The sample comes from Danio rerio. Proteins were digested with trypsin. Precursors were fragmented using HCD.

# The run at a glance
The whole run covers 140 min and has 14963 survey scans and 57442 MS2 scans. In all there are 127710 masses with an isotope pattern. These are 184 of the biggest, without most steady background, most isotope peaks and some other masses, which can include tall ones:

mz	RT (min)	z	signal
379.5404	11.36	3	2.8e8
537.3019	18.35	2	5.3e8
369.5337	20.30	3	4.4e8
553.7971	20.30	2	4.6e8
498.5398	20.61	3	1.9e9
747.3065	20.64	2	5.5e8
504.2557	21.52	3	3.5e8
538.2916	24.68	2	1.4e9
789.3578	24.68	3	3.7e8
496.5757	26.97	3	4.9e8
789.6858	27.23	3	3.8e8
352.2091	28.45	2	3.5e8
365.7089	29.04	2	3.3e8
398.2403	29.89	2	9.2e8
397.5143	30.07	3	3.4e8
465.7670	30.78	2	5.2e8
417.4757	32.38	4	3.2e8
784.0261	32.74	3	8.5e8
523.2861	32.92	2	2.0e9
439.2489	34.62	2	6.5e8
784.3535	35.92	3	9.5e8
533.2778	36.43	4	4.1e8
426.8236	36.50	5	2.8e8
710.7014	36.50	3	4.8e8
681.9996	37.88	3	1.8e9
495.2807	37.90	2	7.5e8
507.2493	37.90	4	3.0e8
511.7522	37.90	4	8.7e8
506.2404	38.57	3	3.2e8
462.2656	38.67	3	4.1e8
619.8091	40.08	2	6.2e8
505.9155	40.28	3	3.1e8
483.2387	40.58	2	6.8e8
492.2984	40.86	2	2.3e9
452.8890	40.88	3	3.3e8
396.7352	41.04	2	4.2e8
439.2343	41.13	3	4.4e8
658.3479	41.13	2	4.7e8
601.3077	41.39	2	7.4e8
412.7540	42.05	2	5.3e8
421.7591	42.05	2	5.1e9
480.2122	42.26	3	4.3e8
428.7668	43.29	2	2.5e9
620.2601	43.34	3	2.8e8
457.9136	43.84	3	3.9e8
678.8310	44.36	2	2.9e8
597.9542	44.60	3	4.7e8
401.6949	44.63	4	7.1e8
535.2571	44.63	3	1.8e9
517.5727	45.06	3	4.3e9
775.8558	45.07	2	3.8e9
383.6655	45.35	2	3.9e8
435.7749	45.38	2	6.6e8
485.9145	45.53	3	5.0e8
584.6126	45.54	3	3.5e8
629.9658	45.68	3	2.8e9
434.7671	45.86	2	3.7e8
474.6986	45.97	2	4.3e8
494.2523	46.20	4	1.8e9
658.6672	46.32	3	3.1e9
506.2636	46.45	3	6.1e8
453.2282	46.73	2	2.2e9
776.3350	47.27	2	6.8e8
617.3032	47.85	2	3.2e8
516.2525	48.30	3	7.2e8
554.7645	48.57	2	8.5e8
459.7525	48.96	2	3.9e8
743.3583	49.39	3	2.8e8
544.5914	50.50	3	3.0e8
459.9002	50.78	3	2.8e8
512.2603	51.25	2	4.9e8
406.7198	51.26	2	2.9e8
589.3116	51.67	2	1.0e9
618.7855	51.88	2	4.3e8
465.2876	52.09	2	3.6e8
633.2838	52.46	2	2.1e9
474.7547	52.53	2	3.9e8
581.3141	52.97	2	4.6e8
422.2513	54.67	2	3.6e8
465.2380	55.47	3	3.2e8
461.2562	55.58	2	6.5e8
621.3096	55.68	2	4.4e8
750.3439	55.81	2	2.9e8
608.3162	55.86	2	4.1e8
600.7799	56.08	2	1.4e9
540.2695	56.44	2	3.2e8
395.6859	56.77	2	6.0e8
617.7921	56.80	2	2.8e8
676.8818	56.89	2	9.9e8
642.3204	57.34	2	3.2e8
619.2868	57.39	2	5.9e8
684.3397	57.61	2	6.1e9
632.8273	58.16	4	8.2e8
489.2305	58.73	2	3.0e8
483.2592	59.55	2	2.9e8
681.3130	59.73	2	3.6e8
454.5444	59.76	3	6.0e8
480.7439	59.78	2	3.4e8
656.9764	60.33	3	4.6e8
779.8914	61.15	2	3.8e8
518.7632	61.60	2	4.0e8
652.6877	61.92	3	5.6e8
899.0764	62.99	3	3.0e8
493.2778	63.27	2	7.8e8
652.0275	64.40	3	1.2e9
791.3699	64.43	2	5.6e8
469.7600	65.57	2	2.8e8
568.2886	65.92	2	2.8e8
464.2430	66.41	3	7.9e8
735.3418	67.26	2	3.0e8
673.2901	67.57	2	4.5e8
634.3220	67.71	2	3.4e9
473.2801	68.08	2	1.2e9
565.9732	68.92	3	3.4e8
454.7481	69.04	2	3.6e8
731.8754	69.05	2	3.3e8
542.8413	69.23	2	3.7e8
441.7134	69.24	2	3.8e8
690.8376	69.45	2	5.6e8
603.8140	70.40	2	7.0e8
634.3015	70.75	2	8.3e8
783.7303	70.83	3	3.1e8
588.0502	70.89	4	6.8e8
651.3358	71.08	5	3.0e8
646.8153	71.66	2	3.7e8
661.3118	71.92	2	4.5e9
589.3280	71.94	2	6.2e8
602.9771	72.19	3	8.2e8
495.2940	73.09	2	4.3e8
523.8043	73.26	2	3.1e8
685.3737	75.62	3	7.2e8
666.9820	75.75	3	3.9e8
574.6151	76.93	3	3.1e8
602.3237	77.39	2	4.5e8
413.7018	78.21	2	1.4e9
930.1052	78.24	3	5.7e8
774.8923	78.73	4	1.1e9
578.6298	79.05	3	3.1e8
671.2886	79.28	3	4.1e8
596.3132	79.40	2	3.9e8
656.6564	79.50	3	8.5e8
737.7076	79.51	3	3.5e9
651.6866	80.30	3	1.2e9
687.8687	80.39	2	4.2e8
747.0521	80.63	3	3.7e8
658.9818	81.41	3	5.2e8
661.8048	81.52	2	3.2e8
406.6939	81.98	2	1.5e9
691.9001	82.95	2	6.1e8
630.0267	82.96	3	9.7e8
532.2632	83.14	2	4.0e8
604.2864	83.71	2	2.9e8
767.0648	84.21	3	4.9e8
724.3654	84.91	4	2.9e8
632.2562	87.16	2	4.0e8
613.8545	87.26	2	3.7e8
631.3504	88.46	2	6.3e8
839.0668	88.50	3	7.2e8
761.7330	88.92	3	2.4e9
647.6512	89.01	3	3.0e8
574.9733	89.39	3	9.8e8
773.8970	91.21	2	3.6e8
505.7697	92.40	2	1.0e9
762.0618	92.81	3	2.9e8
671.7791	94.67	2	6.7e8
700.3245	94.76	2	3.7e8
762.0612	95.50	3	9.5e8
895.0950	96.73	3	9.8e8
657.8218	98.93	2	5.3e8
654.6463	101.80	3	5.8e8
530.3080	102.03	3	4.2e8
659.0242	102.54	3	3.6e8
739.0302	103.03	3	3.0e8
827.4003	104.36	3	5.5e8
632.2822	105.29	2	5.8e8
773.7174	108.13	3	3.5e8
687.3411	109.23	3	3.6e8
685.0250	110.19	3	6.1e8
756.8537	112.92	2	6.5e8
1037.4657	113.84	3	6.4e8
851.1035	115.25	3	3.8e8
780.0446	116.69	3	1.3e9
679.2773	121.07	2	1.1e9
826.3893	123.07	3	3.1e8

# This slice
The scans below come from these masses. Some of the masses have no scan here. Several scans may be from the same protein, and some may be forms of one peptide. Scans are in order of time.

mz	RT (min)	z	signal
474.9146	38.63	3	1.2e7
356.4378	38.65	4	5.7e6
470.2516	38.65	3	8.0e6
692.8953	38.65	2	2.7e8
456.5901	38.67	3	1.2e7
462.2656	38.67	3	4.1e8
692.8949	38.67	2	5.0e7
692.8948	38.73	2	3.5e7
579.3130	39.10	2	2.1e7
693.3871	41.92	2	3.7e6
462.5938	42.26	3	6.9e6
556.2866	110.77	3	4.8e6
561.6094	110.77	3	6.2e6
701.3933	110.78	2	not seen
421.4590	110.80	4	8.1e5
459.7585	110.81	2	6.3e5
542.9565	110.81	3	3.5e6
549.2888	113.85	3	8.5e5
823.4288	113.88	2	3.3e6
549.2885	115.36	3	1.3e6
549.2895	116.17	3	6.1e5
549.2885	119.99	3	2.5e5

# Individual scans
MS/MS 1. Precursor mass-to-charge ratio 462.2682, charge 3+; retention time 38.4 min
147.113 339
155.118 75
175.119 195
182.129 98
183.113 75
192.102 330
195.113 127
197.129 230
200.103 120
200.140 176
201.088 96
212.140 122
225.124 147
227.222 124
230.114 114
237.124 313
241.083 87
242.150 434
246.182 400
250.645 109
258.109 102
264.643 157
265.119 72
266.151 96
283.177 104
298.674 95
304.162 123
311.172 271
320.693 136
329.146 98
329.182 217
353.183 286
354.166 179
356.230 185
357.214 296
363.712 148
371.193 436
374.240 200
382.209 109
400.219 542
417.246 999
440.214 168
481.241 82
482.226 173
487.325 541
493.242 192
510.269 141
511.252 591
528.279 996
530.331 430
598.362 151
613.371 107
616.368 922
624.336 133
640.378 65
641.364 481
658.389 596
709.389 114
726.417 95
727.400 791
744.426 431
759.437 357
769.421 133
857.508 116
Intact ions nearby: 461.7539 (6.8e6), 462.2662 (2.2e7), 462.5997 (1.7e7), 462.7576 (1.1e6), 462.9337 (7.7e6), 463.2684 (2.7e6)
Peak annotations:
147.113 y1 +K
246.182 y2 +V
374.240 y3 +Q
487.325 y4 +L
616.368 y5 +E
744.426 y6 +Q
857.508 y7 +L
200.140 b2 +KA
329.182 b3 +E
400.219 b4 +A
528.279 b5 +Q
264.643 b5^2
641.364 b6 +L
769.421 b7 +Q
356.230 y3-18
357.214 y3-17
598.362 y5-18
726.417 y6-18
727.400 y6-17
363.712 y6-18^2
182.129 b2-18
183.113 b2-17
311.172 b3-18
382.209 b4-18
192.102 b4-17^2
510.269 b5-18
511.252 b5-17
624.336 b6-17
613.371 a6
200.103 AQ internal
201.088 AE internal
230.114 QE-28 internal
242.150 QL internal
258.109 QE internal
329.146 EAQ internal
353.183 LQE-18 internal
371.193 LQE internal
Best hit: KAEAQLQELQVK
Probability correct: 90%
Source protein: Myosin-9 isoform X1 (myh9b, A0AC58J082)

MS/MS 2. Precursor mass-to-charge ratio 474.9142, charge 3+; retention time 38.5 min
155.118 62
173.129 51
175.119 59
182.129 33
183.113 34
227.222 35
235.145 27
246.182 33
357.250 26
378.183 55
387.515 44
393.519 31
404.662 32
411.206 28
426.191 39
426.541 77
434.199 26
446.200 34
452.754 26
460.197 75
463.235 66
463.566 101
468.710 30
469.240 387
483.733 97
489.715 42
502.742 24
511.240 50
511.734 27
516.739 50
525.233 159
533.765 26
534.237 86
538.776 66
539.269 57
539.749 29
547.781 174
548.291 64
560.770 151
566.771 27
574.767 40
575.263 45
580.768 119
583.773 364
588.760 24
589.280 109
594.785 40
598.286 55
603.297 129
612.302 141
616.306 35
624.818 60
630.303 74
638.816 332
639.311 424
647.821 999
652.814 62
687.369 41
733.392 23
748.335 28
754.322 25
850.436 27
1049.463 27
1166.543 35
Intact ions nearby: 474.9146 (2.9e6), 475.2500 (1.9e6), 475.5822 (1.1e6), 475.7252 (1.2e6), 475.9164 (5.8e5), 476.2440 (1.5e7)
Peak annotations:
246.182 y2 +VK
547.781 y9^2
612.302 y10^2 +E
647.821 y11^2 +A
468.710 b8^2
589.280 b10^2 +LQ
638.816 b11^2 +V
538.776 y9-18^2
539.269 y9-17^2
603.297 y10-18^2
639.311 y11-17^2
182.129 b2-18
183.113 b2-17
460.197 b8-17^2
516.739 b9-17^2
580.768 b10-17^2
630.303 b11-17^2
469.240 p-17^3
Best hit: KAEAQLQELQVK + a calcium ion in place of two protons (+37.947 Da) (site open)
Probability correct: 65%
Source protein: Myosin-9 isoform X1 (myh9b, A0AC58J082), if the peptide is right

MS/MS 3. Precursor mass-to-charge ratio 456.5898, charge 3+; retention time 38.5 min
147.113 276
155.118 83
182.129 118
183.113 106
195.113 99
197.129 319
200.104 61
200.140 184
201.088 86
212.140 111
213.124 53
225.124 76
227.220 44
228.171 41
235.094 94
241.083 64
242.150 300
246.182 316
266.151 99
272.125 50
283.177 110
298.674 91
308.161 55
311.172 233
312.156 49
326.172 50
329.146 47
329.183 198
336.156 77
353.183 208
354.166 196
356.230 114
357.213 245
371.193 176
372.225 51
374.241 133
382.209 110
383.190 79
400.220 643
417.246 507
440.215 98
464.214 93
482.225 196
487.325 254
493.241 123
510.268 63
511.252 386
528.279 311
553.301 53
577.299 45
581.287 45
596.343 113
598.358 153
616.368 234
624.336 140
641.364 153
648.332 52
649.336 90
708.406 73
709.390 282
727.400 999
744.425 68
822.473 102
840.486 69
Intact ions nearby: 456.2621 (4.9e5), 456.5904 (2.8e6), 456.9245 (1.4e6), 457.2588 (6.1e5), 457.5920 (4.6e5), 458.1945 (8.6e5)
Compared with scan 1, the neutral mass is about 17.04 Da lighter. Recurring here: that scan's b4, b5, b6, y1, y2, y3, y4 and y5. Moved by the same mass: scan 1's y6 to 727.400, y7 to 840.486.
Peak annotations:
147.113 y1 +K
246.182 y2 +V
374.241 y3 +Q
487.325 y4 +L
616.368 y5 +E
727.400 y6 +Q(-nh3)
840.486 y7 +L
200.140 b2 +KA
329.183 b3 +E
400.220 b4 +A
528.279 b5 +Q
641.364 b6 +L
228.171 y2-18
356.230 y3-18
357.213 y3-17
598.358 y5-18
709.390 y6-18
822.473 y7-18
182.129 b2-18
183.113 b2-17
311.172 b3-18
312.156 b3-17
382.209 b4-18
383.190 b4-17
510.268 b5-18
511.252 b5-17
624.336 b6-17
372.225 a4
197.129 LQ(-nh3)-28 internal
200.104 AQ internal
201.088 AE internal
225.124 LQ(-nh3) internal
241.083 Q(-nh3)E internal
242.150 QL internal
272.125 AEA internal
329.146 EAQ internal
336.156 LQ(-nh3)E-18 internal
353.183 QLQ(-nh3) internal
354.166 LQ(-nh3)E internal
371.193 ELQ internal
482.225 QLQ(-nh3)E internal
Best hit: KAEAQLQ(-nh3)ELQVK
Probability correct: 75%
Source protein: Myosin-9 isoform X1 (myh9b, A0AC58J082), if the peptide is right

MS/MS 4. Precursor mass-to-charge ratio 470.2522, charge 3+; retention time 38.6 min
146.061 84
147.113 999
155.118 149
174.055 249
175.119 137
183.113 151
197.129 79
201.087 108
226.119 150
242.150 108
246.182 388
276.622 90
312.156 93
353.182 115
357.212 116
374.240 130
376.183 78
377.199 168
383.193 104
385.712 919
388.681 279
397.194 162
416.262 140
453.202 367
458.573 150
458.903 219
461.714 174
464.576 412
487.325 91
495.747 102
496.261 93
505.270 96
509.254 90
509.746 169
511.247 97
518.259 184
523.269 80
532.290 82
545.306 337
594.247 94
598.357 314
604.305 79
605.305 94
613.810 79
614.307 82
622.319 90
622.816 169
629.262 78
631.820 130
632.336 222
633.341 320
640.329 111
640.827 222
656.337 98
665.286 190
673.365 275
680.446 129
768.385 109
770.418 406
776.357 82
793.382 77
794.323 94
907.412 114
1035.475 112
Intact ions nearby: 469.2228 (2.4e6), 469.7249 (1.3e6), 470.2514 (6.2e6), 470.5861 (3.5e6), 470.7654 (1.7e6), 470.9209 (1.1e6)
Relative to scan 1, the neutral mass is about 23.95 Da heavier. Recurring here: that scan's y1, y2, y3 and y4. Shifted by that mass: scan 1's y5 to 640.329, y6 to 768.385.
Peak annotations:
147.113 y1 +K
246.182 y2 +V
374.240 y3 +Q
487.325 y4 +L
640.329 y5 +E(al)
768.385 y6 +Q
505.270 y8^2 +QL
605.305 y10^2 +EA
640.827 y11^2 +A
461.714 b8^2
518.259 b9^2 +L
631.820 b11^2 +QV
357.212 y3-17
622.319 y5-18
376.183 y6-17^2
496.261 y8-18^2
183.113 b2-17
312.156 b3-17
383.193 b4-17
511.247 b5-17
453.202 b8-17^2
509.254 b9-18^2
509.746 b9-17^2
622.816 b11-18^2
464.576 p-17^3
201.087 AE internal
242.150 QL internal
Best hit: KAEAQLQELQVK, carrying an aluminium ion in place of three protons (+23.958 Da) at an undetermined site
Probability correct: 90%
Source protein: Myosin-9 isoform X1 (myh9b, A0AC58J082)

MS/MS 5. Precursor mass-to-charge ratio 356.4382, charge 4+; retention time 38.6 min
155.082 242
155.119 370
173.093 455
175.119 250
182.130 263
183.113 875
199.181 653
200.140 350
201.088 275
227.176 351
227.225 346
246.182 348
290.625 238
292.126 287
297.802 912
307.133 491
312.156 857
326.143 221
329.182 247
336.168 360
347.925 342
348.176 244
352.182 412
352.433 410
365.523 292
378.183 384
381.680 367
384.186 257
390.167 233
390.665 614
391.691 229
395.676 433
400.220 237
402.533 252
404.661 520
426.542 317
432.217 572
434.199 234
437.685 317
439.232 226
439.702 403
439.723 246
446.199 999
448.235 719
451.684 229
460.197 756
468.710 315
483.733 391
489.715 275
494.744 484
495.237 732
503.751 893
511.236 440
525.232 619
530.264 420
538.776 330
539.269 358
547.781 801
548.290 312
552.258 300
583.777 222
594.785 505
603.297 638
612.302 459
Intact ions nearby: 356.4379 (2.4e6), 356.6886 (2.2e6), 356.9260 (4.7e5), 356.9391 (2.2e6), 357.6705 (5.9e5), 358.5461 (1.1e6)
Relative to scan 1, the neutral mass is about 37.94 Da heavier. Shared peaks include that scan's b2, b3, b4 and y2.
Peak annotations:
246.182 y2 +VK
391.691 y6^2
448.235 y7^2 +L
547.781 y9^2 +AQ
612.302 y10^2 +E
200.140 b2 +KA
329.182 b3 +E
400.220 b4 +A
468.710 b8^2
439.232 y7-18^2
439.723 y7-17^2
503.751 y8-17^2
538.776 y9-18^2
539.269 y9-17^2
603.297 y10-18^2
182.130 b2-18
183.113 b2-17
312.156 b3-17
460.197 b8-17^2
352.182 p-17^4
352.433 p-17^4 iso1
Best hit: KAEAQLQELQVK + a calcium ion in place of two protons (+37.947 Da) (site open)
Probability correct: 90%
Source protein: Myosin-9 isoform X1 (myh9b, A0AC58J082)

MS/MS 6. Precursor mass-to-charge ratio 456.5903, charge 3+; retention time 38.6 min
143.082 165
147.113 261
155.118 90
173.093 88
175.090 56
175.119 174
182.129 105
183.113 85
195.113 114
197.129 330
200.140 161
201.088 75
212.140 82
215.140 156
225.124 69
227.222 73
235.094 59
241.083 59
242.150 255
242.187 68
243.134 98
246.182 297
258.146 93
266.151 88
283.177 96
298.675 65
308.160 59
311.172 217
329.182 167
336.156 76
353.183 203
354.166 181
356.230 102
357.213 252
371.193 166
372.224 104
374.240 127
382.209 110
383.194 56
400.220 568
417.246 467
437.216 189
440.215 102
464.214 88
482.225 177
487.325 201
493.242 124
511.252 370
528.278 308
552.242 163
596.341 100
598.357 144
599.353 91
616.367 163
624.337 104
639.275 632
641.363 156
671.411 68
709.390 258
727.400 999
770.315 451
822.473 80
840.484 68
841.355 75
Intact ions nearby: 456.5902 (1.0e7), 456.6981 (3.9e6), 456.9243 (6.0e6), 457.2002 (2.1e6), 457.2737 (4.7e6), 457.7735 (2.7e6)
Against scan 1, the neutral mass is about 17.03 Da lighter. The peaks in common include scan 1's b4, b5, b6, y1, y2, y3, y4 and y5. Shifted by that mass: scan 1's y6 to 727.400, y7 to 840.484.
Peak annotations:
147.113 y1 +K
246.182 y2 +V
374.240 y3 +Q
487.325 y4 +L
616.367 y5 +E
727.400 y6 +Q(-nh3)
840.484 y7 +L
200.140 b2 +KA
329.182 b3 +E
400.220 b4 +A
528.278 b5 +Q
641.363 b6 +L
356.230 y3-18
357.213 y3-17
598.357 y5-18
709.390 y6-18
822.473 y7-18
182.129 b2-18
183.113 b2-17
311.172 b3-18
382.209 b4-18
383.194 b4-17
511.252 b5-17
624.337 b6-17
372.224 a4
173.093 AE-28 internal
197.129 LQ(-nh3)-28 internal
201.088 AE internal
215.140 EL-28 internal
225.124 LQ(-nh3) internal
241.083 Q(-nh3)E internal
242.150 QL internal
243.134 EL internal
336.156 LQ(-nh3)E-18 internal
353.183 QLQ(-nh3) internal
354.166 LQ(-nh3)E internal
371.193 ELQ internal
482.225 QLQ(-nh3)E internal
Best hit: KAEAQLQ(-nh3)ELQVK
Probability correct: 90%
Source protein: Myosin-9 isoform X1 (myh9b, A0AC58J082)

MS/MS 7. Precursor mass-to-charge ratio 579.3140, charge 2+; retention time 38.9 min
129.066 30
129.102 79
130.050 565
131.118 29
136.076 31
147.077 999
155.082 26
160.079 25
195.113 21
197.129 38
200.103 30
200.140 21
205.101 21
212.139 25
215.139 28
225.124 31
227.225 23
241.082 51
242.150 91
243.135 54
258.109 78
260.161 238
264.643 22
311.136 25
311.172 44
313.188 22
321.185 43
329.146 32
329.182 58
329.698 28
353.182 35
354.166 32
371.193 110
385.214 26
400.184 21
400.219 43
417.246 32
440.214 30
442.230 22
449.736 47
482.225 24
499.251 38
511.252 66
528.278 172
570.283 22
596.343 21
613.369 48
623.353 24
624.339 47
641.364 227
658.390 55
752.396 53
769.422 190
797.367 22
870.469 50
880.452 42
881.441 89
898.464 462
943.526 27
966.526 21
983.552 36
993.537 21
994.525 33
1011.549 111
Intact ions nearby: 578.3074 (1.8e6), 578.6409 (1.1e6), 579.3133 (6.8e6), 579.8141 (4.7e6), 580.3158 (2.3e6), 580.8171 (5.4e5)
Relative to scan 1, this peptide measures about 227.17 Da lighter. Shared peaks include that scan's b2, b3, b4, b5, b5^2, b6 and b7. Moved by the same mass: scan 1's y3 to 147.077 (y1 here), y4 to 260.161 (y2 here).
Peak annotations:
147.077 y1 +Q
260.161 y2 +L
200.140 b2 +KA
329.182 b3 +E
400.219 b4 +A
528.278 b5 +Q
264.643 b5^2
641.364 b6 +L
321.185 b6^2
769.422 b7 +Q
385.214 b7^2
898.464 b8 +E
449.736 b8^2
1011.549 b9 +L
129.066 y1-18
130.050 y1-17
242.150 y2-18
243.135 y2-17
371.193 y3-18
499.251 y4-18
311.172 b3-18
511.252 b5-17
623.353 b6-18
624.339 b6-17
752.396 b7-17
880.452 b8-18
881.441 b8-17
993.537 b9-18
994.525 b9-17
613.369 a6
870.469 a8
983.552 a9
200.103 AQ internal
258.109 QE internal
311.136 EAQ-18 internal
313.188 AQL internal
329.146 EAQ internal
400.184 AEAQ internal
442.230 EAQL internal
Best hit: KAEAQLQELQ
Probability correct: 99%
Source protein: Myosin-9 isoform X1 (myh9b, A0AC58J082)

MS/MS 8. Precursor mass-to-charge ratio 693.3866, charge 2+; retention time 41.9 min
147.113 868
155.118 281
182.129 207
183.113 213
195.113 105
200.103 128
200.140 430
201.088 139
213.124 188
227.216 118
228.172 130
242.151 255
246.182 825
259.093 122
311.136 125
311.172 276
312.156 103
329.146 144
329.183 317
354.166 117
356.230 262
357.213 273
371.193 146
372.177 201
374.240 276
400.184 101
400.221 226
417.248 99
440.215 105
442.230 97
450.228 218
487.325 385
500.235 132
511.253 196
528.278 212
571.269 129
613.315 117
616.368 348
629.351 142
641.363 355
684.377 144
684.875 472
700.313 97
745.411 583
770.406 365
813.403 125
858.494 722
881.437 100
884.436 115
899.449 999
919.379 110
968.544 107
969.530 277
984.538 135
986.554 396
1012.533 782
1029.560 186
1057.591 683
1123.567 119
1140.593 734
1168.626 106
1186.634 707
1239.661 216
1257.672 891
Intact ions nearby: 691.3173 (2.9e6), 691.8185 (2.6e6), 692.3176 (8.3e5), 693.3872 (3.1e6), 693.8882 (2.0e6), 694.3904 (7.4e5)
Relative to scan 1, this peptide measures about 0.98 Da heavier. The peaks in common include that scan's b4, b5, b6, y1, y2, y3, y4 and y5. Moved by the same mass: that scan's b7 to 770.406, y6 to 745.411, y7 to 858.494.
Peak annotations:
147.113 y1 +K
246.182 y2 +V
374.240 y3 +Q
487.325 y4 +L
616.368 y5 +E
745.411 y6 +Q(deam)
858.494 y7 +L
986.554 y8 +Q
1057.591 y9 +A
1186.634 y10 +E
1257.672 y11 +A
200.140 b2 +KA
329.183 b3 +E
400.221 b4 +A
528.278 b5 +Q
641.363 b6 +L
770.406 b7 +Q(deam)
899.449 b8 +E
450.228 b8^2
1012.533 b9 +L
1140.593 b10 +Q
1239.661 b11 +V
228.172 y2-18
356.230 y3-18
357.213 y3-17
968.544 y8-18
969.530 y8-17
1168.626 y10-18
182.129 b2-18
183.113 b2-17
311.172 b3-18
312.156 b3-17
511.253 b5-17
881.437 b8-18
1123.567 b10-17
984.538 a9
684.377 p-18^2
684.875 p-17^2
200.103 AQ internal
201.088 AE internal
242.151 QL internal
259.093 Q(deam)E internal
311.136 EAQ-18 internal
329.146 EAQ internal
354.166 LQ(deam)E-18 internal
371.193 QLQ(deam) internal
372.177 LQ(deam)E internal
400.184 AEAQ internal
442.230 EAQL internal
500.235 QLQ(deam)E internal
Best hit: KAEAQLQ(deam)ELQVK
Probability correct: 99%
Source protein: Myosin-9 isoform X1 (myh9b, A0AC58J082)

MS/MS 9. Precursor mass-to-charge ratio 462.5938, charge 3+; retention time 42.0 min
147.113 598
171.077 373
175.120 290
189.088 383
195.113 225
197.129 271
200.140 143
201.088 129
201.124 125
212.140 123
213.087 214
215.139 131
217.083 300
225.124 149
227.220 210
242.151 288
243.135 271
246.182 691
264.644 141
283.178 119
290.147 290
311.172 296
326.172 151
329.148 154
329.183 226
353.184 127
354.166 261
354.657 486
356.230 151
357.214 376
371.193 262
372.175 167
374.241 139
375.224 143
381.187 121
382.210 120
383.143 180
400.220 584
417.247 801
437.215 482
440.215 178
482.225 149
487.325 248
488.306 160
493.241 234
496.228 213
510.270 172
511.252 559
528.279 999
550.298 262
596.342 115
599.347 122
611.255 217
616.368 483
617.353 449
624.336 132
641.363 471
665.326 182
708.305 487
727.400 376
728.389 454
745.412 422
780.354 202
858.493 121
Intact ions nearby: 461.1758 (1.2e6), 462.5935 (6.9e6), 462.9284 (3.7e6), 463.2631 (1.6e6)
Same neutral mass as scan 8, in a different charge state and at about the same time. A modification may sit on another residue here, which would move the fragments between the two sites. The peaks in common include scan 8's b3, b4, b5, b6, y1, y2, y6 and y7.
Peak annotations:
147.113 y1 +K
246.182 y2 +V
375.224 y3 +Q(deam)
488.306 y4 +L
617.353 y5 +E
745.412 y6 +Q
858.493 y7 +L
200.140 b2 +KA
329.183 b3 +E
400.220 b4 +A
528.279 b5 +Q
264.644 b5^2
641.363 b6 +L
357.214 y3-18
599.347 y5-18
727.400 y6-18
728.389 y6-17
311.172 b3-18
382.210 b4-18
510.270 b5-18
511.252 b5-17
624.336 b6-17
201.088 AE internal
215.139 EL-28 internal
225.124 EL-18 internal
242.151 QL internal
243.135 EL internal
329.148 EAQ internal
353.184 LQE-18 internal
354.166 ELQ(deam)-18 internal
371.193 LQE internal
372.175 ELQ(deam) internal
Best hit: KAEAQLQELQ(deam)VK
Probability correct: 55%
Other possibilities: KAEAQLQ(deam)ELQVK (confidence 25%)
These differ only in where the modification sits.
Source protein: Myosin-9 isoform X1 (myh9b, A0AC58J082), if the peptide is right

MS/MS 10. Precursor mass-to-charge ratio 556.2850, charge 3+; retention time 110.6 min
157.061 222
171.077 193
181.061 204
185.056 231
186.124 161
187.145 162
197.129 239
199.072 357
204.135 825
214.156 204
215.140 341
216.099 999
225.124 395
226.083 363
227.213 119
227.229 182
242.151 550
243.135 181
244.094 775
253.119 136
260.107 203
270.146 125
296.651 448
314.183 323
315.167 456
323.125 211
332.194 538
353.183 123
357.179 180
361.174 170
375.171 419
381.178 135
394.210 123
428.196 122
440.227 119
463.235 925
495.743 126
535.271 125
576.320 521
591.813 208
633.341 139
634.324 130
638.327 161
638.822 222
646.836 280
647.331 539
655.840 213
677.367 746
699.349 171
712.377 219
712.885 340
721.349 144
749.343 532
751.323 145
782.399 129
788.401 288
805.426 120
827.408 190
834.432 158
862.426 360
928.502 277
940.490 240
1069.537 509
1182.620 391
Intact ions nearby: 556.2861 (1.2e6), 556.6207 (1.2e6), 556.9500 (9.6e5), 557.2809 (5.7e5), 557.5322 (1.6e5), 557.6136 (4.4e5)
Peak annotations:
204.135 y2 +GK
332.194 y3 +Q
463.235 y4 +M
576.320 y5 +L
677.367 y6 +T
805.426 y7 +Q
1069.537 y9 +E(na)L
535.271 y9^2
1182.620 y10 +I
591.813 y10^2
655.840 y11^2 +Q
244.094 b2 +NE
357.179 b3 +L
749.343 b6 +QIE(na)
862.426 b7 +L
186.124 y2-18
314.183 y3-18
315.167 y3-17
788.401 y7-17
394.210 y7-18^2
646.836 y11-18^2
647.331 y11-17^2
226.083 b2-18
216.099 a2
721.349 a6
834.432 a7
187.145 TL-28 internal
197.129 TL-18 internal
214.156 LQ-28 internal
215.140 TL internal
225.124 EL-18 internal
242.151 LQ internal
243.135 EL internal
260.107 MQ internal
Best hit: NELQIELQTLMQGK and a sodium ion in place of a proton (+21.982 Da), position not fixed by the fragments
Probability correct: 90%
Source protein: Myosin-9 isoform X1 (myh9b, A0AC58J082)

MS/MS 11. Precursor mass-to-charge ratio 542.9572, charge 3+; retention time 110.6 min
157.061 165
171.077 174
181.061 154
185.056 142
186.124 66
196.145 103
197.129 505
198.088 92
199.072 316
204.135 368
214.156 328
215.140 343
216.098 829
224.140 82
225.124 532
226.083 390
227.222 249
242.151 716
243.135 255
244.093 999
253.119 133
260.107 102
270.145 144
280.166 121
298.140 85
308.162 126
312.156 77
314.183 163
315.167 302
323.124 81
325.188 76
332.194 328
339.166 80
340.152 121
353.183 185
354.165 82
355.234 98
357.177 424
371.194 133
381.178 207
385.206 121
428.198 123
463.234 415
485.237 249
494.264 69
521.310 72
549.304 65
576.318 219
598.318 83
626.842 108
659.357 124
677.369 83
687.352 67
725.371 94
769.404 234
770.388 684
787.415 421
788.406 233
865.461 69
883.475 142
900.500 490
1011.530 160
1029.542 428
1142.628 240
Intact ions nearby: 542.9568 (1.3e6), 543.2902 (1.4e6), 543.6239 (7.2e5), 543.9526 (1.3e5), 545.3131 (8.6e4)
Relative to scan 10, the neutral mass is about 39.98 Da lighter. Shared peaks include scan 10's b2, b3, y2, y3, y4 and y5. Shifted by that mass: that scan's y9 to 1029.542, y10 to 1142.628.
Peak annotations:
204.135 y2 +GK
332.194 y3 +Q
463.234 y4 +M
576.318 y5 +L
659.357 y6 +T(-h2o)
787.415 y7 +Q
900.500 y8 +L
1029.542 y9 +E
1142.628 y10 +I
244.093 b2 +NE
357.177 b3 +L
485.237 b4 +Q
598.318 b5 +I
186.124 y2-18
314.183 y3-18
315.167 y3-17
769.404 y7-18
770.388 y7-17
385.206 y7-18^2
883.475 y8-17
1011.530 y9-18
626.842 y11-18^2
226.083 b2-18
339.166 b3-18
340.152 b3-17
216.098 a2
197.129 T(-h2o)L internal
214.156 LQ-28 internal
215.140 EL-28 internal
225.124 EL-18 internal
242.151 LQ internal
243.135 EL internal
260.107 MQ internal
325.188 LQT(-h2o) internal
353.183 ELQ-18 internal
355.234 LQI internal
371.194 ELQ internal
Best hit: NELQIELQT(-h2o)LMQGK
Probability correct: 85%
Source protein: Myosin-9 isoform X1 (myh9b, A0AC58J082)

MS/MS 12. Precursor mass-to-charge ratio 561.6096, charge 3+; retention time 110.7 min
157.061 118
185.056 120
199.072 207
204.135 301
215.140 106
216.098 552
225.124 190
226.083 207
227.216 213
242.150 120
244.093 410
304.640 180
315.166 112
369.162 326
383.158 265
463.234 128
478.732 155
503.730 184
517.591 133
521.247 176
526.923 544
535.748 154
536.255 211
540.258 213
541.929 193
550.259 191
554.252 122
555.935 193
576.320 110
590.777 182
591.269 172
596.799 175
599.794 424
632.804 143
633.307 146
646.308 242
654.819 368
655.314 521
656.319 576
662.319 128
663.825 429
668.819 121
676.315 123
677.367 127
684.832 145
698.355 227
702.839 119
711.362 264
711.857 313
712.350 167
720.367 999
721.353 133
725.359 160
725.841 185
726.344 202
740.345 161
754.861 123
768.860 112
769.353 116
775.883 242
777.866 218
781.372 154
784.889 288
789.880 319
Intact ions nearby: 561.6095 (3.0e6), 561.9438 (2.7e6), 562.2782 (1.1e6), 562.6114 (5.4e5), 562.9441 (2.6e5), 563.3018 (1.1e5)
Relative to scan 10, this peptide measures about 15.97 Da heavier. Recurring here: scan 10's b2, y2, y4, y5 and y6. Moved by the same mass, divided by the ion's charge: scan 10's y10^2 to 599.794, y11^2 to 663.825.
Peak annotations:
204.135 y2 +GK
463.234 y4 +MQ
576.320 y5 +L
677.367 y6 +T
599.794 y10^2
663.825 y11^2 +Q
720.367 y12^2 +L
784.889 y13^2 +E
244.093 b2 +NE
315.166 y3-17
654.819 y11-18^2
655.314 y11-17^2
711.362 y12-18^2
711.857 y12-17^2
775.883 y13-18^2
226.083 b2-18
216.098 a2
555.935 p-17^3
215.140 TL internal
242.150 LQ internal
Best hit: NELQIELQTLMQGK with a calcium ion in place of two protons (+37.947 Da) (unlocalised)
Probability correct: 90%
Source protein: Myosin-9 isoform X1 (myh9b, A0AC58J082)

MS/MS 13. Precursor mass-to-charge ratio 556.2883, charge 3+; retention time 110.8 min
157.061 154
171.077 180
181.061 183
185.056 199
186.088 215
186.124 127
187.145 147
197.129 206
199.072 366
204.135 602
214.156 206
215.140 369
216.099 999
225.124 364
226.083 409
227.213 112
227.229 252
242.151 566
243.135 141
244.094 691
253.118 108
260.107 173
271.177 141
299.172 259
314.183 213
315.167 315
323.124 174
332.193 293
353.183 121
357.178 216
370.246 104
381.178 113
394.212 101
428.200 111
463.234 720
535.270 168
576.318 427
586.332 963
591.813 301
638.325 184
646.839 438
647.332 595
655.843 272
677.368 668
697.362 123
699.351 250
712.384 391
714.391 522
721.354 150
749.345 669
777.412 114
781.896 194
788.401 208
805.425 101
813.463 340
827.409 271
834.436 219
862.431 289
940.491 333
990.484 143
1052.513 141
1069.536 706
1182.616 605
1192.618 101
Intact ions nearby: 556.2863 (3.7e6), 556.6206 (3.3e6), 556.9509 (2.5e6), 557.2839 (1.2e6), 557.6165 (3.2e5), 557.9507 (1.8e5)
Same precursor as scan 10 and at about the same time. Recurring here: that scan's y5, y6, y7, y9, y9^2, y10, y10^2 and y11^2.
Peak annotations:
204.135 y2 +GK
332.193 y3 +Q
463.234 y4 +M
576.318 y5 +L
677.368 y6 +T
805.425 y7 +Q
1069.536 y9 +E(na)L
535.270 y9^2
1182.616 y10 +I
591.813 y10^2
655.843 y11^2 +Q
712.384 y12^2 +L
244.094 b2 +NE
357.178 b3 +L
749.345 b6 +QIE(na)
862.431 b7 +L
990.484 b8 +Q
186.124 y2-18
314.183 y3-18
315.167 y3-17
788.401 y7-17
394.212 y7-18^2
1052.513 y9-17
646.839 y11-18^2
647.332 y11-17^2
226.083 b2-18
216.099 a2
721.354 a6
834.436 a7
186.088 QG internal
187.145 TL-28 internal
197.129 TL-18 internal
214.156 LQ-28 internal
215.140 TL internal
225.124 EL-18 internal
242.151 LQ internal
243.135 EL internal
260.107 MQ internal
Best hit: NELQIELQTLMQGK and a sodium ion in place of a proton (+21.982 Da), position not fixed by the fragments
Probability correct: 90%
Source protein: Myosin-9 isoform X1 (myh9b, A0AC58J082)

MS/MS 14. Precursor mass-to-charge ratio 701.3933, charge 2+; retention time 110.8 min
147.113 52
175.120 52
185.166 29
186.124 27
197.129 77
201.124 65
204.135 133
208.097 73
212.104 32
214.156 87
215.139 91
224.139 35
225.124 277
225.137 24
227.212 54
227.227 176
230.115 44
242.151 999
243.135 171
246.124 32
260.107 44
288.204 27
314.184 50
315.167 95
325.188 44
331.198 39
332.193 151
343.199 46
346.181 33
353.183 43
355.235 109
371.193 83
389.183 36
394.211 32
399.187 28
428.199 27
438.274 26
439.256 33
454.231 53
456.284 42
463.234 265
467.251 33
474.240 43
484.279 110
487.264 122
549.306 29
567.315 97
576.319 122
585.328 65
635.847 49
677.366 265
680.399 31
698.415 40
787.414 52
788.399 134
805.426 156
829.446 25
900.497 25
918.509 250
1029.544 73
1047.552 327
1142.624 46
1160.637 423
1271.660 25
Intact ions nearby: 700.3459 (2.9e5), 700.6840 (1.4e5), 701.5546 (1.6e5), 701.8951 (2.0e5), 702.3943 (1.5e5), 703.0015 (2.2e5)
Compared with scan 11, this peptide measures about 225.08 Da lighter. The peaks in common include that scan's y2, y3, y4 and y5.
Peak annotations:
147.113 y1 +K
204.135 y2 +G
332.193 y3 +Q
463.234 y4 +M
576.319 y5 +L
677.366 y6 +T
805.426 y7 +Q
918.509 y8 +L
1047.552 y9 +E
1160.637 y10 +I
242.151 b2 +LQ
355.235 b3 +I
484.279 b4 +E
186.124 y2-18
314.184 y3-18
315.167 y3-17
787.414 y7-18
788.399 y7-17
394.211 y7-18^2
900.497 y8-18
1029.544 y9-18
1142.624 y10-18
1271.660 y11-17
635.847 y11-18^2
224.139 b2-18
225.124 b2-17
467.251 b4-17
214.156 a2
456.284 a4
197.129 TL-18 internal
212.104 QT-18 internal
215.139 TL internal
230.115 QT internal
243.135 IE internal
260.107 MQ internal
325.188 LQT-18 internal
343.199 LQT internal
346.181 TLM internal
353.183 QIE-18 internal
371.193 QIE internal
474.240 QTLM internal
Best hit: LQIELQTLMQGK
Probability correct: 99%
Source protein: Myosin-9 isoform X1 (myh9b, A0AC58J082)

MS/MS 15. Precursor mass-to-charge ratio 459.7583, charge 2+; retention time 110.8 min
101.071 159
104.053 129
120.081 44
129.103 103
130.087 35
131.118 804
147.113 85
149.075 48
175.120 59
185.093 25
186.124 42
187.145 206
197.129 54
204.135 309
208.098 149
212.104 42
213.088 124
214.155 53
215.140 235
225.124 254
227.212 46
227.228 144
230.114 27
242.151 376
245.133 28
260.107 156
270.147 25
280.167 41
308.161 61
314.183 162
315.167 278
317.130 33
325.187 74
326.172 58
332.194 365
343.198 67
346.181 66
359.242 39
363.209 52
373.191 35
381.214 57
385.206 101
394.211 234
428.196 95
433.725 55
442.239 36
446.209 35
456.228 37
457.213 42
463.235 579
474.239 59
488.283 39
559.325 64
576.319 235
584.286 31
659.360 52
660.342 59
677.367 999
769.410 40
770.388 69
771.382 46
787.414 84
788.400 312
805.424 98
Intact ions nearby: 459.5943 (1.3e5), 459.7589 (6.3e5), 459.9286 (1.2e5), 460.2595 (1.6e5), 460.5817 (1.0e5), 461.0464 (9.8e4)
Relative to scan 14, the neutral mass is about 483.27 Da lighter. Recurring here: that scan's b2, y1, y2, y3, y4, y5, y6 and y7.
Peak annotations:
147.113 y1 +K
204.135 y2 +G
332.194 y3 +Q
463.235 y4 +M
576.319 y5 +L
677.367 y6 +T
805.424 y7 +Q
242.151 b2 +LQ
343.198 b3 +T
129.103 y1-18
130.087 y1-17
186.124 y2-18
314.183 y3-18
315.167 y3-17
446.209 y4-17
659.360 y6-18
660.342 y6-17
787.414 y7-18
788.400 y7-17
394.211 y7-18^2
225.124 b2-17
325.187 b3-18
326.172 b3-17
214.155 a2
187.145 TL-28 internal
197.129 TL-18 internal
212.104 QT-18 internal
215.140 TL internal
230.114 QT internal
245.133 LM internal
260.107 MQ internal
317.130 MQG internal
346.181 TLM internal
373.191 LMQ internal
474.239 QTLM internal
101.071 imm(Q)
104.053 imm(M)
Best hit: LQTLMQGK
Probability correct: 99%
Source protein: Myosin-9 isoform X1 (myh9b, A0AC58J082)

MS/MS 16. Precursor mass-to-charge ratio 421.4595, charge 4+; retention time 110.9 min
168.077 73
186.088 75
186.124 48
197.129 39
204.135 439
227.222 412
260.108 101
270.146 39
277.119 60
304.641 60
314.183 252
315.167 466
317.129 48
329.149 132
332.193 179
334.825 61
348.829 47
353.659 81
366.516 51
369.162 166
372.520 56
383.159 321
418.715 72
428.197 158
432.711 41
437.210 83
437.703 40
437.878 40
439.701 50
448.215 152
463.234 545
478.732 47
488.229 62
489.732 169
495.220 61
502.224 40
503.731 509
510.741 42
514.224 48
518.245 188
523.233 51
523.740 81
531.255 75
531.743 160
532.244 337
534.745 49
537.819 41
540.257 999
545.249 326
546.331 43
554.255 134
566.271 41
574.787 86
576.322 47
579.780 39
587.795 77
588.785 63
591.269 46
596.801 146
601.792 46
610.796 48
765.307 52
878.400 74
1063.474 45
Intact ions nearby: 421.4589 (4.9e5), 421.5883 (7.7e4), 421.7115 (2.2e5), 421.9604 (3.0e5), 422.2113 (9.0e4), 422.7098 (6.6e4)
Peak annotations:
204.135 y2 +GK
332.193 y3 +Q
463.234 y4 +M
576.322 y5 +L
765.307 b6
878.400 b7 +L
186.124 y2-18
314.183 y3-18
315.167 y3-17
534.745 y9-17^2
317.129 MQG internal
Best hit: NELQIELQTLMQGK, carrying a calcium ion in place of two protons (+37.947 Da) at an undetermined site
Probability correct: 40%
Source protein: Myosin-9 isoform X1 (myh9b, A0AC58J082), if the peptide is right

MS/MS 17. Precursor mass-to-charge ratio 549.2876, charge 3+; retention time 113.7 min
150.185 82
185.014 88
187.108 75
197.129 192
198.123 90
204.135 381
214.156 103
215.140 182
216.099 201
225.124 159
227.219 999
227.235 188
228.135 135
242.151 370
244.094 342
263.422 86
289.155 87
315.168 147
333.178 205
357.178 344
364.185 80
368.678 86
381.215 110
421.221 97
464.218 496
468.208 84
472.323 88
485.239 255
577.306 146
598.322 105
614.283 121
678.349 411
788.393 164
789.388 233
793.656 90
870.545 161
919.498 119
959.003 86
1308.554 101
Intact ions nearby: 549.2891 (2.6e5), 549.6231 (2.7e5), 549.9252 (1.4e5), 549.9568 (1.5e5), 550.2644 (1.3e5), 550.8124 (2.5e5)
Relative to scan 11, this peptide measures about 18.99 Da heavier. The peaks in common include scan 11's b2, b3, b4, b5 and y2. Shifted by that mass: scan 11's y6 to 678.349, y8 to 919.498.
Peak annotations:
204.135 y2 +GK
333.178 y3 +Q(deam)
464.218 y4 +M
577.306 y5 +L
289.155 y5^2
678.349 y6 +T
919.498 y8 +LQ
244.094 b2 +NE
357.178 b3 +L
485.239 b4 +Q
598.322 b5 +I
187.108 y2-17
315.168 y3-18
788.393 y7-18
789.388 y7-17
468.208 b4-17
216.099 a2
197.129 TL-18 internal
214.156 LQ-28 internal
215.140 TL internal
242.151 LQ internal
Best hit: NELQIELQTLMQ(deam)GK
Probability correct: 99%
Source protein: Myosin-9 isoform X1 (myh9b, A0AC58J082)

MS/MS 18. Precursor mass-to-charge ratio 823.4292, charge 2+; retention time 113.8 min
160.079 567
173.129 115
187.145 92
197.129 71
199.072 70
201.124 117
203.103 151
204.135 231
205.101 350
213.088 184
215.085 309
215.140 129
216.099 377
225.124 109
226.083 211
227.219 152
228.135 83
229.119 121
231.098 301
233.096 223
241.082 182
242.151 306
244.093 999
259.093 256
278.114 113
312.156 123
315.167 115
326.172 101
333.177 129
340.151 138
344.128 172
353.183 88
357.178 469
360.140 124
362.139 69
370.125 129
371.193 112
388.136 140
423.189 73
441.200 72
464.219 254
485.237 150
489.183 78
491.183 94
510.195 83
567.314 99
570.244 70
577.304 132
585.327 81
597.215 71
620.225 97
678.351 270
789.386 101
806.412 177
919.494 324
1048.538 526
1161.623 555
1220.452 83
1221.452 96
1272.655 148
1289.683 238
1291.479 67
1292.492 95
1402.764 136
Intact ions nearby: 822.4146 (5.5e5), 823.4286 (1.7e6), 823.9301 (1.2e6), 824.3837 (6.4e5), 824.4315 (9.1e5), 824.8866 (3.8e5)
Same neutral mass as scan 17, at another charge and at about the same time. The peaks in common include that scan's b3, b4, y2, y3, y4, y5, y6 and y8.
Peak annotations:
204.135 y2 +GK
333.177 y3 +Q(deam)
464.219 y4 +M
577.304 y5 +L
678.351 y6 +T
806.412 y7 +Q
919.494 y8 +L
1048.538 y9 +E
1161.623 y10 +I
1289.683 y11 +Q
1402.764 y12 +L
244.093 b2 +NE
357.178 b3 +L
485.237 b4 +Q
315.167 y3-18
789.386 y7-17
1272.655 y11-17
226.083 b2-18
340.151 b3-17
216.099 a2
187.145 TL-28 internal
197.129 TL-18 internal
215.140 TL internal
242.151 LQ internal
353.183 ELQ-18 internal
371.193 ELQ internal
Best hit: NELQIELQTLMQ(deam)GK
Probability correct: 99%
Source protein: Myosin-9 isoform X1 (myh9b, A0AC58J082)

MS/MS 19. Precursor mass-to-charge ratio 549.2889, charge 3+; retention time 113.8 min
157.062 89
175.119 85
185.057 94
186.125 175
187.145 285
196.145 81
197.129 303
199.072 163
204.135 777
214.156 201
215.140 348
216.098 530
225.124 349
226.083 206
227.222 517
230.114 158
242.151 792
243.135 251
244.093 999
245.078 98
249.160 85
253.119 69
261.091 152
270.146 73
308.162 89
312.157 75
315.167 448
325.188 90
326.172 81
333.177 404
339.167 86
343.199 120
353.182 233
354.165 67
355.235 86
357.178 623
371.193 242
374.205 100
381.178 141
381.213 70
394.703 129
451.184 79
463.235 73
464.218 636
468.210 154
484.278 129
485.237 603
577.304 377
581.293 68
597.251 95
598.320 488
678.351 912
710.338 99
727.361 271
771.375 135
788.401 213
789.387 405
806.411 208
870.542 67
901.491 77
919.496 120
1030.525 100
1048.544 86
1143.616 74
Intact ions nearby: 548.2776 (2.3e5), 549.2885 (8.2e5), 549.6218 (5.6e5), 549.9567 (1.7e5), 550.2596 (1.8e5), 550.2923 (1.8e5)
The same neutral mass as scan 18, in a different charge state and at about the same time. Recurring here: that scan's y2, y3, y4, y5, y6, y7, y8 and y9.
Peak annotations:
204.135 y2 +GK
333.177 y3 +Q(deam)
464.218 y4 +M
577.304 y5 +L
678.351 y6 +T
806.411 y7 +Q
919.496 y8 +L
1048.544 y9 +E
244.093 b2 +NE
357.178 b3 +L
485.237 b4 +Q
598.320 b5 +I
727.361 b6 +E
186.125 y2-18
315.167 y3-18
788.401 y7-18
789.387 y7-17
394.703 y7-18^2
901.491 y8-18
1030.525 y9-18
1143.616 y10-18
226.083 b2-18
339.167 b3-18
468.210 b4-17
581.293 b5-17
710.338 b6-17
216.098 a2
187.145 TL-28 internal
197.129 TL-18 internal
214.156 LQ-28 internal
215.140 TL internal
225.124 EL-18 internal
230.114 QT internal
242.151 LQ internal
243.135 EL internal
261.091 MQ(deam) internal
325.188 LQT-18 internal
343.199 LQT internal
353.182 ELQ-18 internal
355.235 LQI internal
371.193 ELQ internal
484.278 ELQI internal
Best hit: NELQIELQTLMQ(deam)GK
Probability correct: 99%
Source protein: Myosin-9 isoform X1 (myh9b, A0AC58J082)

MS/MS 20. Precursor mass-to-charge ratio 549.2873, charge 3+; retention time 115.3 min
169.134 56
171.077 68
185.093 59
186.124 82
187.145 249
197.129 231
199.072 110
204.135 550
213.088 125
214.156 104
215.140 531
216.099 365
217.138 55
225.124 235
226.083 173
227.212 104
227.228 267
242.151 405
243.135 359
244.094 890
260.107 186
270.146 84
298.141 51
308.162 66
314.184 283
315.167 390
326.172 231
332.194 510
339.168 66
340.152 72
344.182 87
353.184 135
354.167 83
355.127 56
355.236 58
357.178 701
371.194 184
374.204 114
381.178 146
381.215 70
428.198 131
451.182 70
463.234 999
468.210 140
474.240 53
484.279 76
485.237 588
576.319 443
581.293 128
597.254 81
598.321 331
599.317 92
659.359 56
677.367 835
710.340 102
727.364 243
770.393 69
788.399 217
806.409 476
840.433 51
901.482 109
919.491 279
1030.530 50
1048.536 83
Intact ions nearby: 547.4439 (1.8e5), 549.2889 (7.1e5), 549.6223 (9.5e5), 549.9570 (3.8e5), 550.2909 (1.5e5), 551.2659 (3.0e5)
Same precursor as scan 17, but 2 min later. A modification may sit on another residue here, which would move the fragments between the two sites. Shared peaks include scan 17's b2, b3, b4, b5, y2 and y8.
Peak annotations:
204.135 y2 +GK
332.194 y3 +Q
463.234 y4 +M
576.319 y5 +L
677.367 y6 +T
806.409 y7 +Q(deam)
919.491 y8 +L
1048.536 y9 +E
244.094 b2 +NE
357.178 b3 +L
485.237 b4 +Q
598.321 b5 +I
727.364 b6 +E
186.124 y2-18
314.184 y3-18
315.167 y3-17
659.359 y6-18
788.399 y7-18
901.482 y8-18
1030.530 y9-18
226.083 b2-18
339.168 b3-18
340.152 b3-17
468.210 b4-17
581.293 b5-17
710.340 b6-17
216.099 a2
187.145 TL-28 internal
197.129 TL-18 internal
214.156 LQ-28 internal
215.140 TL internal
225.124 EL-18 internal
242.151 LQ internal
243.135 EL internal
260.107 MQ internal
326.172 LQ(deam)T-18 internal
344.182 LQ(deam)T internal
353.184 ELQ-18 internal
355.236 LQI internal
371.194 ELQ internal
474.240 TLMQ internal
484.279 ELQI internal
Best hit: NELQIELQ(deam)TLMQGK
Probability correct: 99%
Source protein: Myosin-9 isoform X1 (myh9b, A0AC58J082)

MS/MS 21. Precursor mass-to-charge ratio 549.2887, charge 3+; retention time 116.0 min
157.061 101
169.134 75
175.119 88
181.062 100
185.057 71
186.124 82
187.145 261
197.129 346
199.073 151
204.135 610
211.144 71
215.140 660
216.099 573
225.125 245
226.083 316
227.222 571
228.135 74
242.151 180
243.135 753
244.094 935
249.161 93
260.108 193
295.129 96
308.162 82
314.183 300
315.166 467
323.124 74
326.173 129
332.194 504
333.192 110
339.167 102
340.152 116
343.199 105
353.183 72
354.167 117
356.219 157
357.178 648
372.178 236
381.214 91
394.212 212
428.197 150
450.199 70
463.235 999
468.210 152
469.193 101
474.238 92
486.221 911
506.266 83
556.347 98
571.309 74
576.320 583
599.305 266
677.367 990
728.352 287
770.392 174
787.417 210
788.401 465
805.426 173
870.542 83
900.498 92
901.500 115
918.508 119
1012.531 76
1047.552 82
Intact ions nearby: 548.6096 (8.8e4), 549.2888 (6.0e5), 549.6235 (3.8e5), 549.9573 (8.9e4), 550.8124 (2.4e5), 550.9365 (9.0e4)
Same neutral mass as scan 18, at another charge, but 2 min later. A modification may sit on another residue here, which would move the fragments between the two sites. The peaks in common include that scan's b2, b3 and y2.
Peak annotations:
204.135 y2 +GK
332.194 y3 +Q
463.235 y4 +M
576.320 y5 +L
677.367 y6 +T
805.426 y7 +Q
918.508 y8 +L
1047.552 y9 +E
244.094 b2 +NE
357.178 b3 +L
486.221 b4 +Q(deam)
599.305 b5 +I
728.352 b6 +E
186.124 y2-18
314.183 y3-18
315.166 y3-17
787.417 y7-18
788.401 y7-17
394.212 y7-18^2
900.498 y8-18
226.083 b2-18
339.167 b3-18
340.152 b3-17
468.210 b4-18
469.193 b4-17
216.099 a2
571.309 a5
187.145 TL-28 internal
197.129 TL-18 internal
215.140 TL internal
225.125 EL-18 internal
242.151 LQ internal
243.135 EL internal
260.108 MQ internal
343.199 LQT internal
354.167 ELQ(deam)-18 internal
356.219 LQ(deam)I internal
372.178 ELQ(deam) internal
474.238 QTLM internal
Best hit: NELQ(deam)IELQTLMQGK
Probability correct: 99%
Source protein: Myosin-9 isoform X1 (myh9b, A0AC58J082)

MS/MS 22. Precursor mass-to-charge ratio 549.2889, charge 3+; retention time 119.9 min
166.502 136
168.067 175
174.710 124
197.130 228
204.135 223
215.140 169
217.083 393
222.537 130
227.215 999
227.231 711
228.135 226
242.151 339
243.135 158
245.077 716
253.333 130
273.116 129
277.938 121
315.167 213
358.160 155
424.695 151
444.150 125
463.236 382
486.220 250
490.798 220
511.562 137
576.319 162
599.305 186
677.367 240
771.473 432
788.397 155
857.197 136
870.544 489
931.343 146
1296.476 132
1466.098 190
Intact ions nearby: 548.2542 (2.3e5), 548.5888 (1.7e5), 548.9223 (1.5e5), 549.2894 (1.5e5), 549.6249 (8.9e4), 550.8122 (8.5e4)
The same precursor as scan 21, but 4 min later. A modification may sit on another residue here, which would move the fragments between the two sites. The peaks in common include that scan's b4, b5, y2, y4, y5 and y6.
Peak annotations:
204.135 y2 +GK
463.236 y4 +MQ
576.319 y5 +L
677.367 y6 +T
245.077 b2 +N(deam)E
358.160 b3 +L
486.220 b4 +Q
599.305 b5 +I
315.167 y3-17
788.397 y7-17
217.083 a2
Best hit: N(deam)ELQIELQTLMQGK
Probability correct: 95%
Source protein: Myosin-9 isoform X1 (myh9b, A0AC58J082)

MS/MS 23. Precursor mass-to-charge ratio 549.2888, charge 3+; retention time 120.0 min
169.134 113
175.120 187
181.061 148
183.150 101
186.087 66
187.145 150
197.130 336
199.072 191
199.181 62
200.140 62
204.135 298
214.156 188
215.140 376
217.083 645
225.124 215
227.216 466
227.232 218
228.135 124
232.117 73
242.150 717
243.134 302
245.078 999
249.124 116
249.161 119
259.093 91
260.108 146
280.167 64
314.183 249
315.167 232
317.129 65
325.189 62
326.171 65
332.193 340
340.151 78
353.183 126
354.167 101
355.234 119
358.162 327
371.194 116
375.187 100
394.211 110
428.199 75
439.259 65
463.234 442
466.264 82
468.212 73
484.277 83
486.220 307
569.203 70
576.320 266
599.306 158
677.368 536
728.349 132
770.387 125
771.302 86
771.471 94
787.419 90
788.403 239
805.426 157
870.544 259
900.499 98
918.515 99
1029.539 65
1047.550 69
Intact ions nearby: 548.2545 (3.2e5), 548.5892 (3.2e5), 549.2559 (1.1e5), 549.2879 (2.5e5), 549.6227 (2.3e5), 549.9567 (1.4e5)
Same precursor as scan 22 and at about the same time. The peaks in common include that scan's b2, b3, b4, b5, y2, y4, y5 and y6.
Peak annotations:
204.135 y2 +GK
332.193 y3 +Q
463.234 y4 +M
576.320 y5 +L
677.368 y6 +T
805.426 y7 +Q
918.515 y8 +L
1047.550 y9 +E
245.078 b2 +N(deam)E
358.162 b3 +L
486.220 b4 +Q
599.306 b5 +I
728.349 b6 +E
314.183 y3-18
315.167 y3-17
787.419 y7-18
788.403 y7-17
394.211 y7-18^2
900.499 y8-18
1029.539 y9-18
340.151 b3-18
468.212 b4-18
217.083 a2
186.087 QG internal
187.145 TL-28 internal
197.130 TL-18 internal
214.156 LQ-28 internal
215.140 TL internal
225.124 EL-18 internal
242.150 LQ internal
243.134 EL internal
260.108 MQ internal
317.129 MQG internal
353.183 ELQ-18 internal
355.234 LQI internal
371.194 ELQ internal
484.277 ELQI internal
Best hit: N(deam)ELQIELQTLMQGK
Probability correct: 98%
Source protein: Myosin-9 isoform X1 (myh9b, A0AC58J082)

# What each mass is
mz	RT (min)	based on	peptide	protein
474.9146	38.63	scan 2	KAEAQLQELQVK + a calcium ion in place of two protons (+37.947 Da) (site open) (uncertain)	myh9b, if the peptide is right
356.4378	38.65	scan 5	KAEAQLQELQVK plus a calcium ion in place of two protons (+37.947 Da), site not determined	myh9b
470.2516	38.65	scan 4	KAEAQLQELQVK and an aluminium ion in place of three protons (+23.958 Da), position not fixed by the fragments	myh9b
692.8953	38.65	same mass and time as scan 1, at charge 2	KAEAQLQELQVK	myh9b
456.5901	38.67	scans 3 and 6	KAEAQLQ(-nh3)ELQVK	myh9b
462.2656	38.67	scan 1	KAEAQLQELQVK	myh9b
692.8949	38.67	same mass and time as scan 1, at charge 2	KAEAQLQELQVK	myh9b
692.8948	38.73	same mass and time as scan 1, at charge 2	KAEAQLQELQVK	myh9b
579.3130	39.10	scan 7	KAEAQLQELQ	myh9b
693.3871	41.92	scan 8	KAEAQLQ(deam)ELQVK	myh9b
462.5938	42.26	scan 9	KAEAQLQELQ(deam)VK (uncertain)	myh9b, if the peptide is right
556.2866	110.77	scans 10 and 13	NELQIELQTLMQGK plus a sodium ion in place of a proton (+21.982 Da), site not determined	myh9b
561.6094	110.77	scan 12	NELQIELQTLMQGK, carrying a calcium ion in place of two protons (+37.947 Da) at an undetermined site	myh9b
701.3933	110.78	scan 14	LQIELQTLMQGK	myh9b
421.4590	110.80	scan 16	NELQIELQTLMQGK + a calcium ion in place of two protons (+37.947 Da) (site open) (only a guess)	myh9b, if the peptide is right
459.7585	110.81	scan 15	LQTLMQGK	myh9b
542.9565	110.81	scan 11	NELQIELQT(-h2o)LMQGK	myh9b
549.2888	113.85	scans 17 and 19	NELQIELQTLMQ(deam)GK	myh9b
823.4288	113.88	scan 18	NELQIELQTLMQ(deam)GK	myh9b
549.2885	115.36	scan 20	NELQIELQ(deam)TLMQGK	myh9b
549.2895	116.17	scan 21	NELQ(deam)IELQTLMQGK	myh9b
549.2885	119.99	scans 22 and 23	N(deam)ELQIELQTLMQGK	myh9b

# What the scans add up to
- Scans 1, 4, 5, 6, 7, 8, 10, 11, 12, 13, 14, 15, 17, 18, 19, 20, 21, 22 and 23: 5 peptides of Myosin-9 isoform X1 (myh9b, A0AC58J082). These scans cover residues 1230-1243 and 1252-1263 of its 1960 residues. Scans 2, 3, 9 and 16 may belong here too.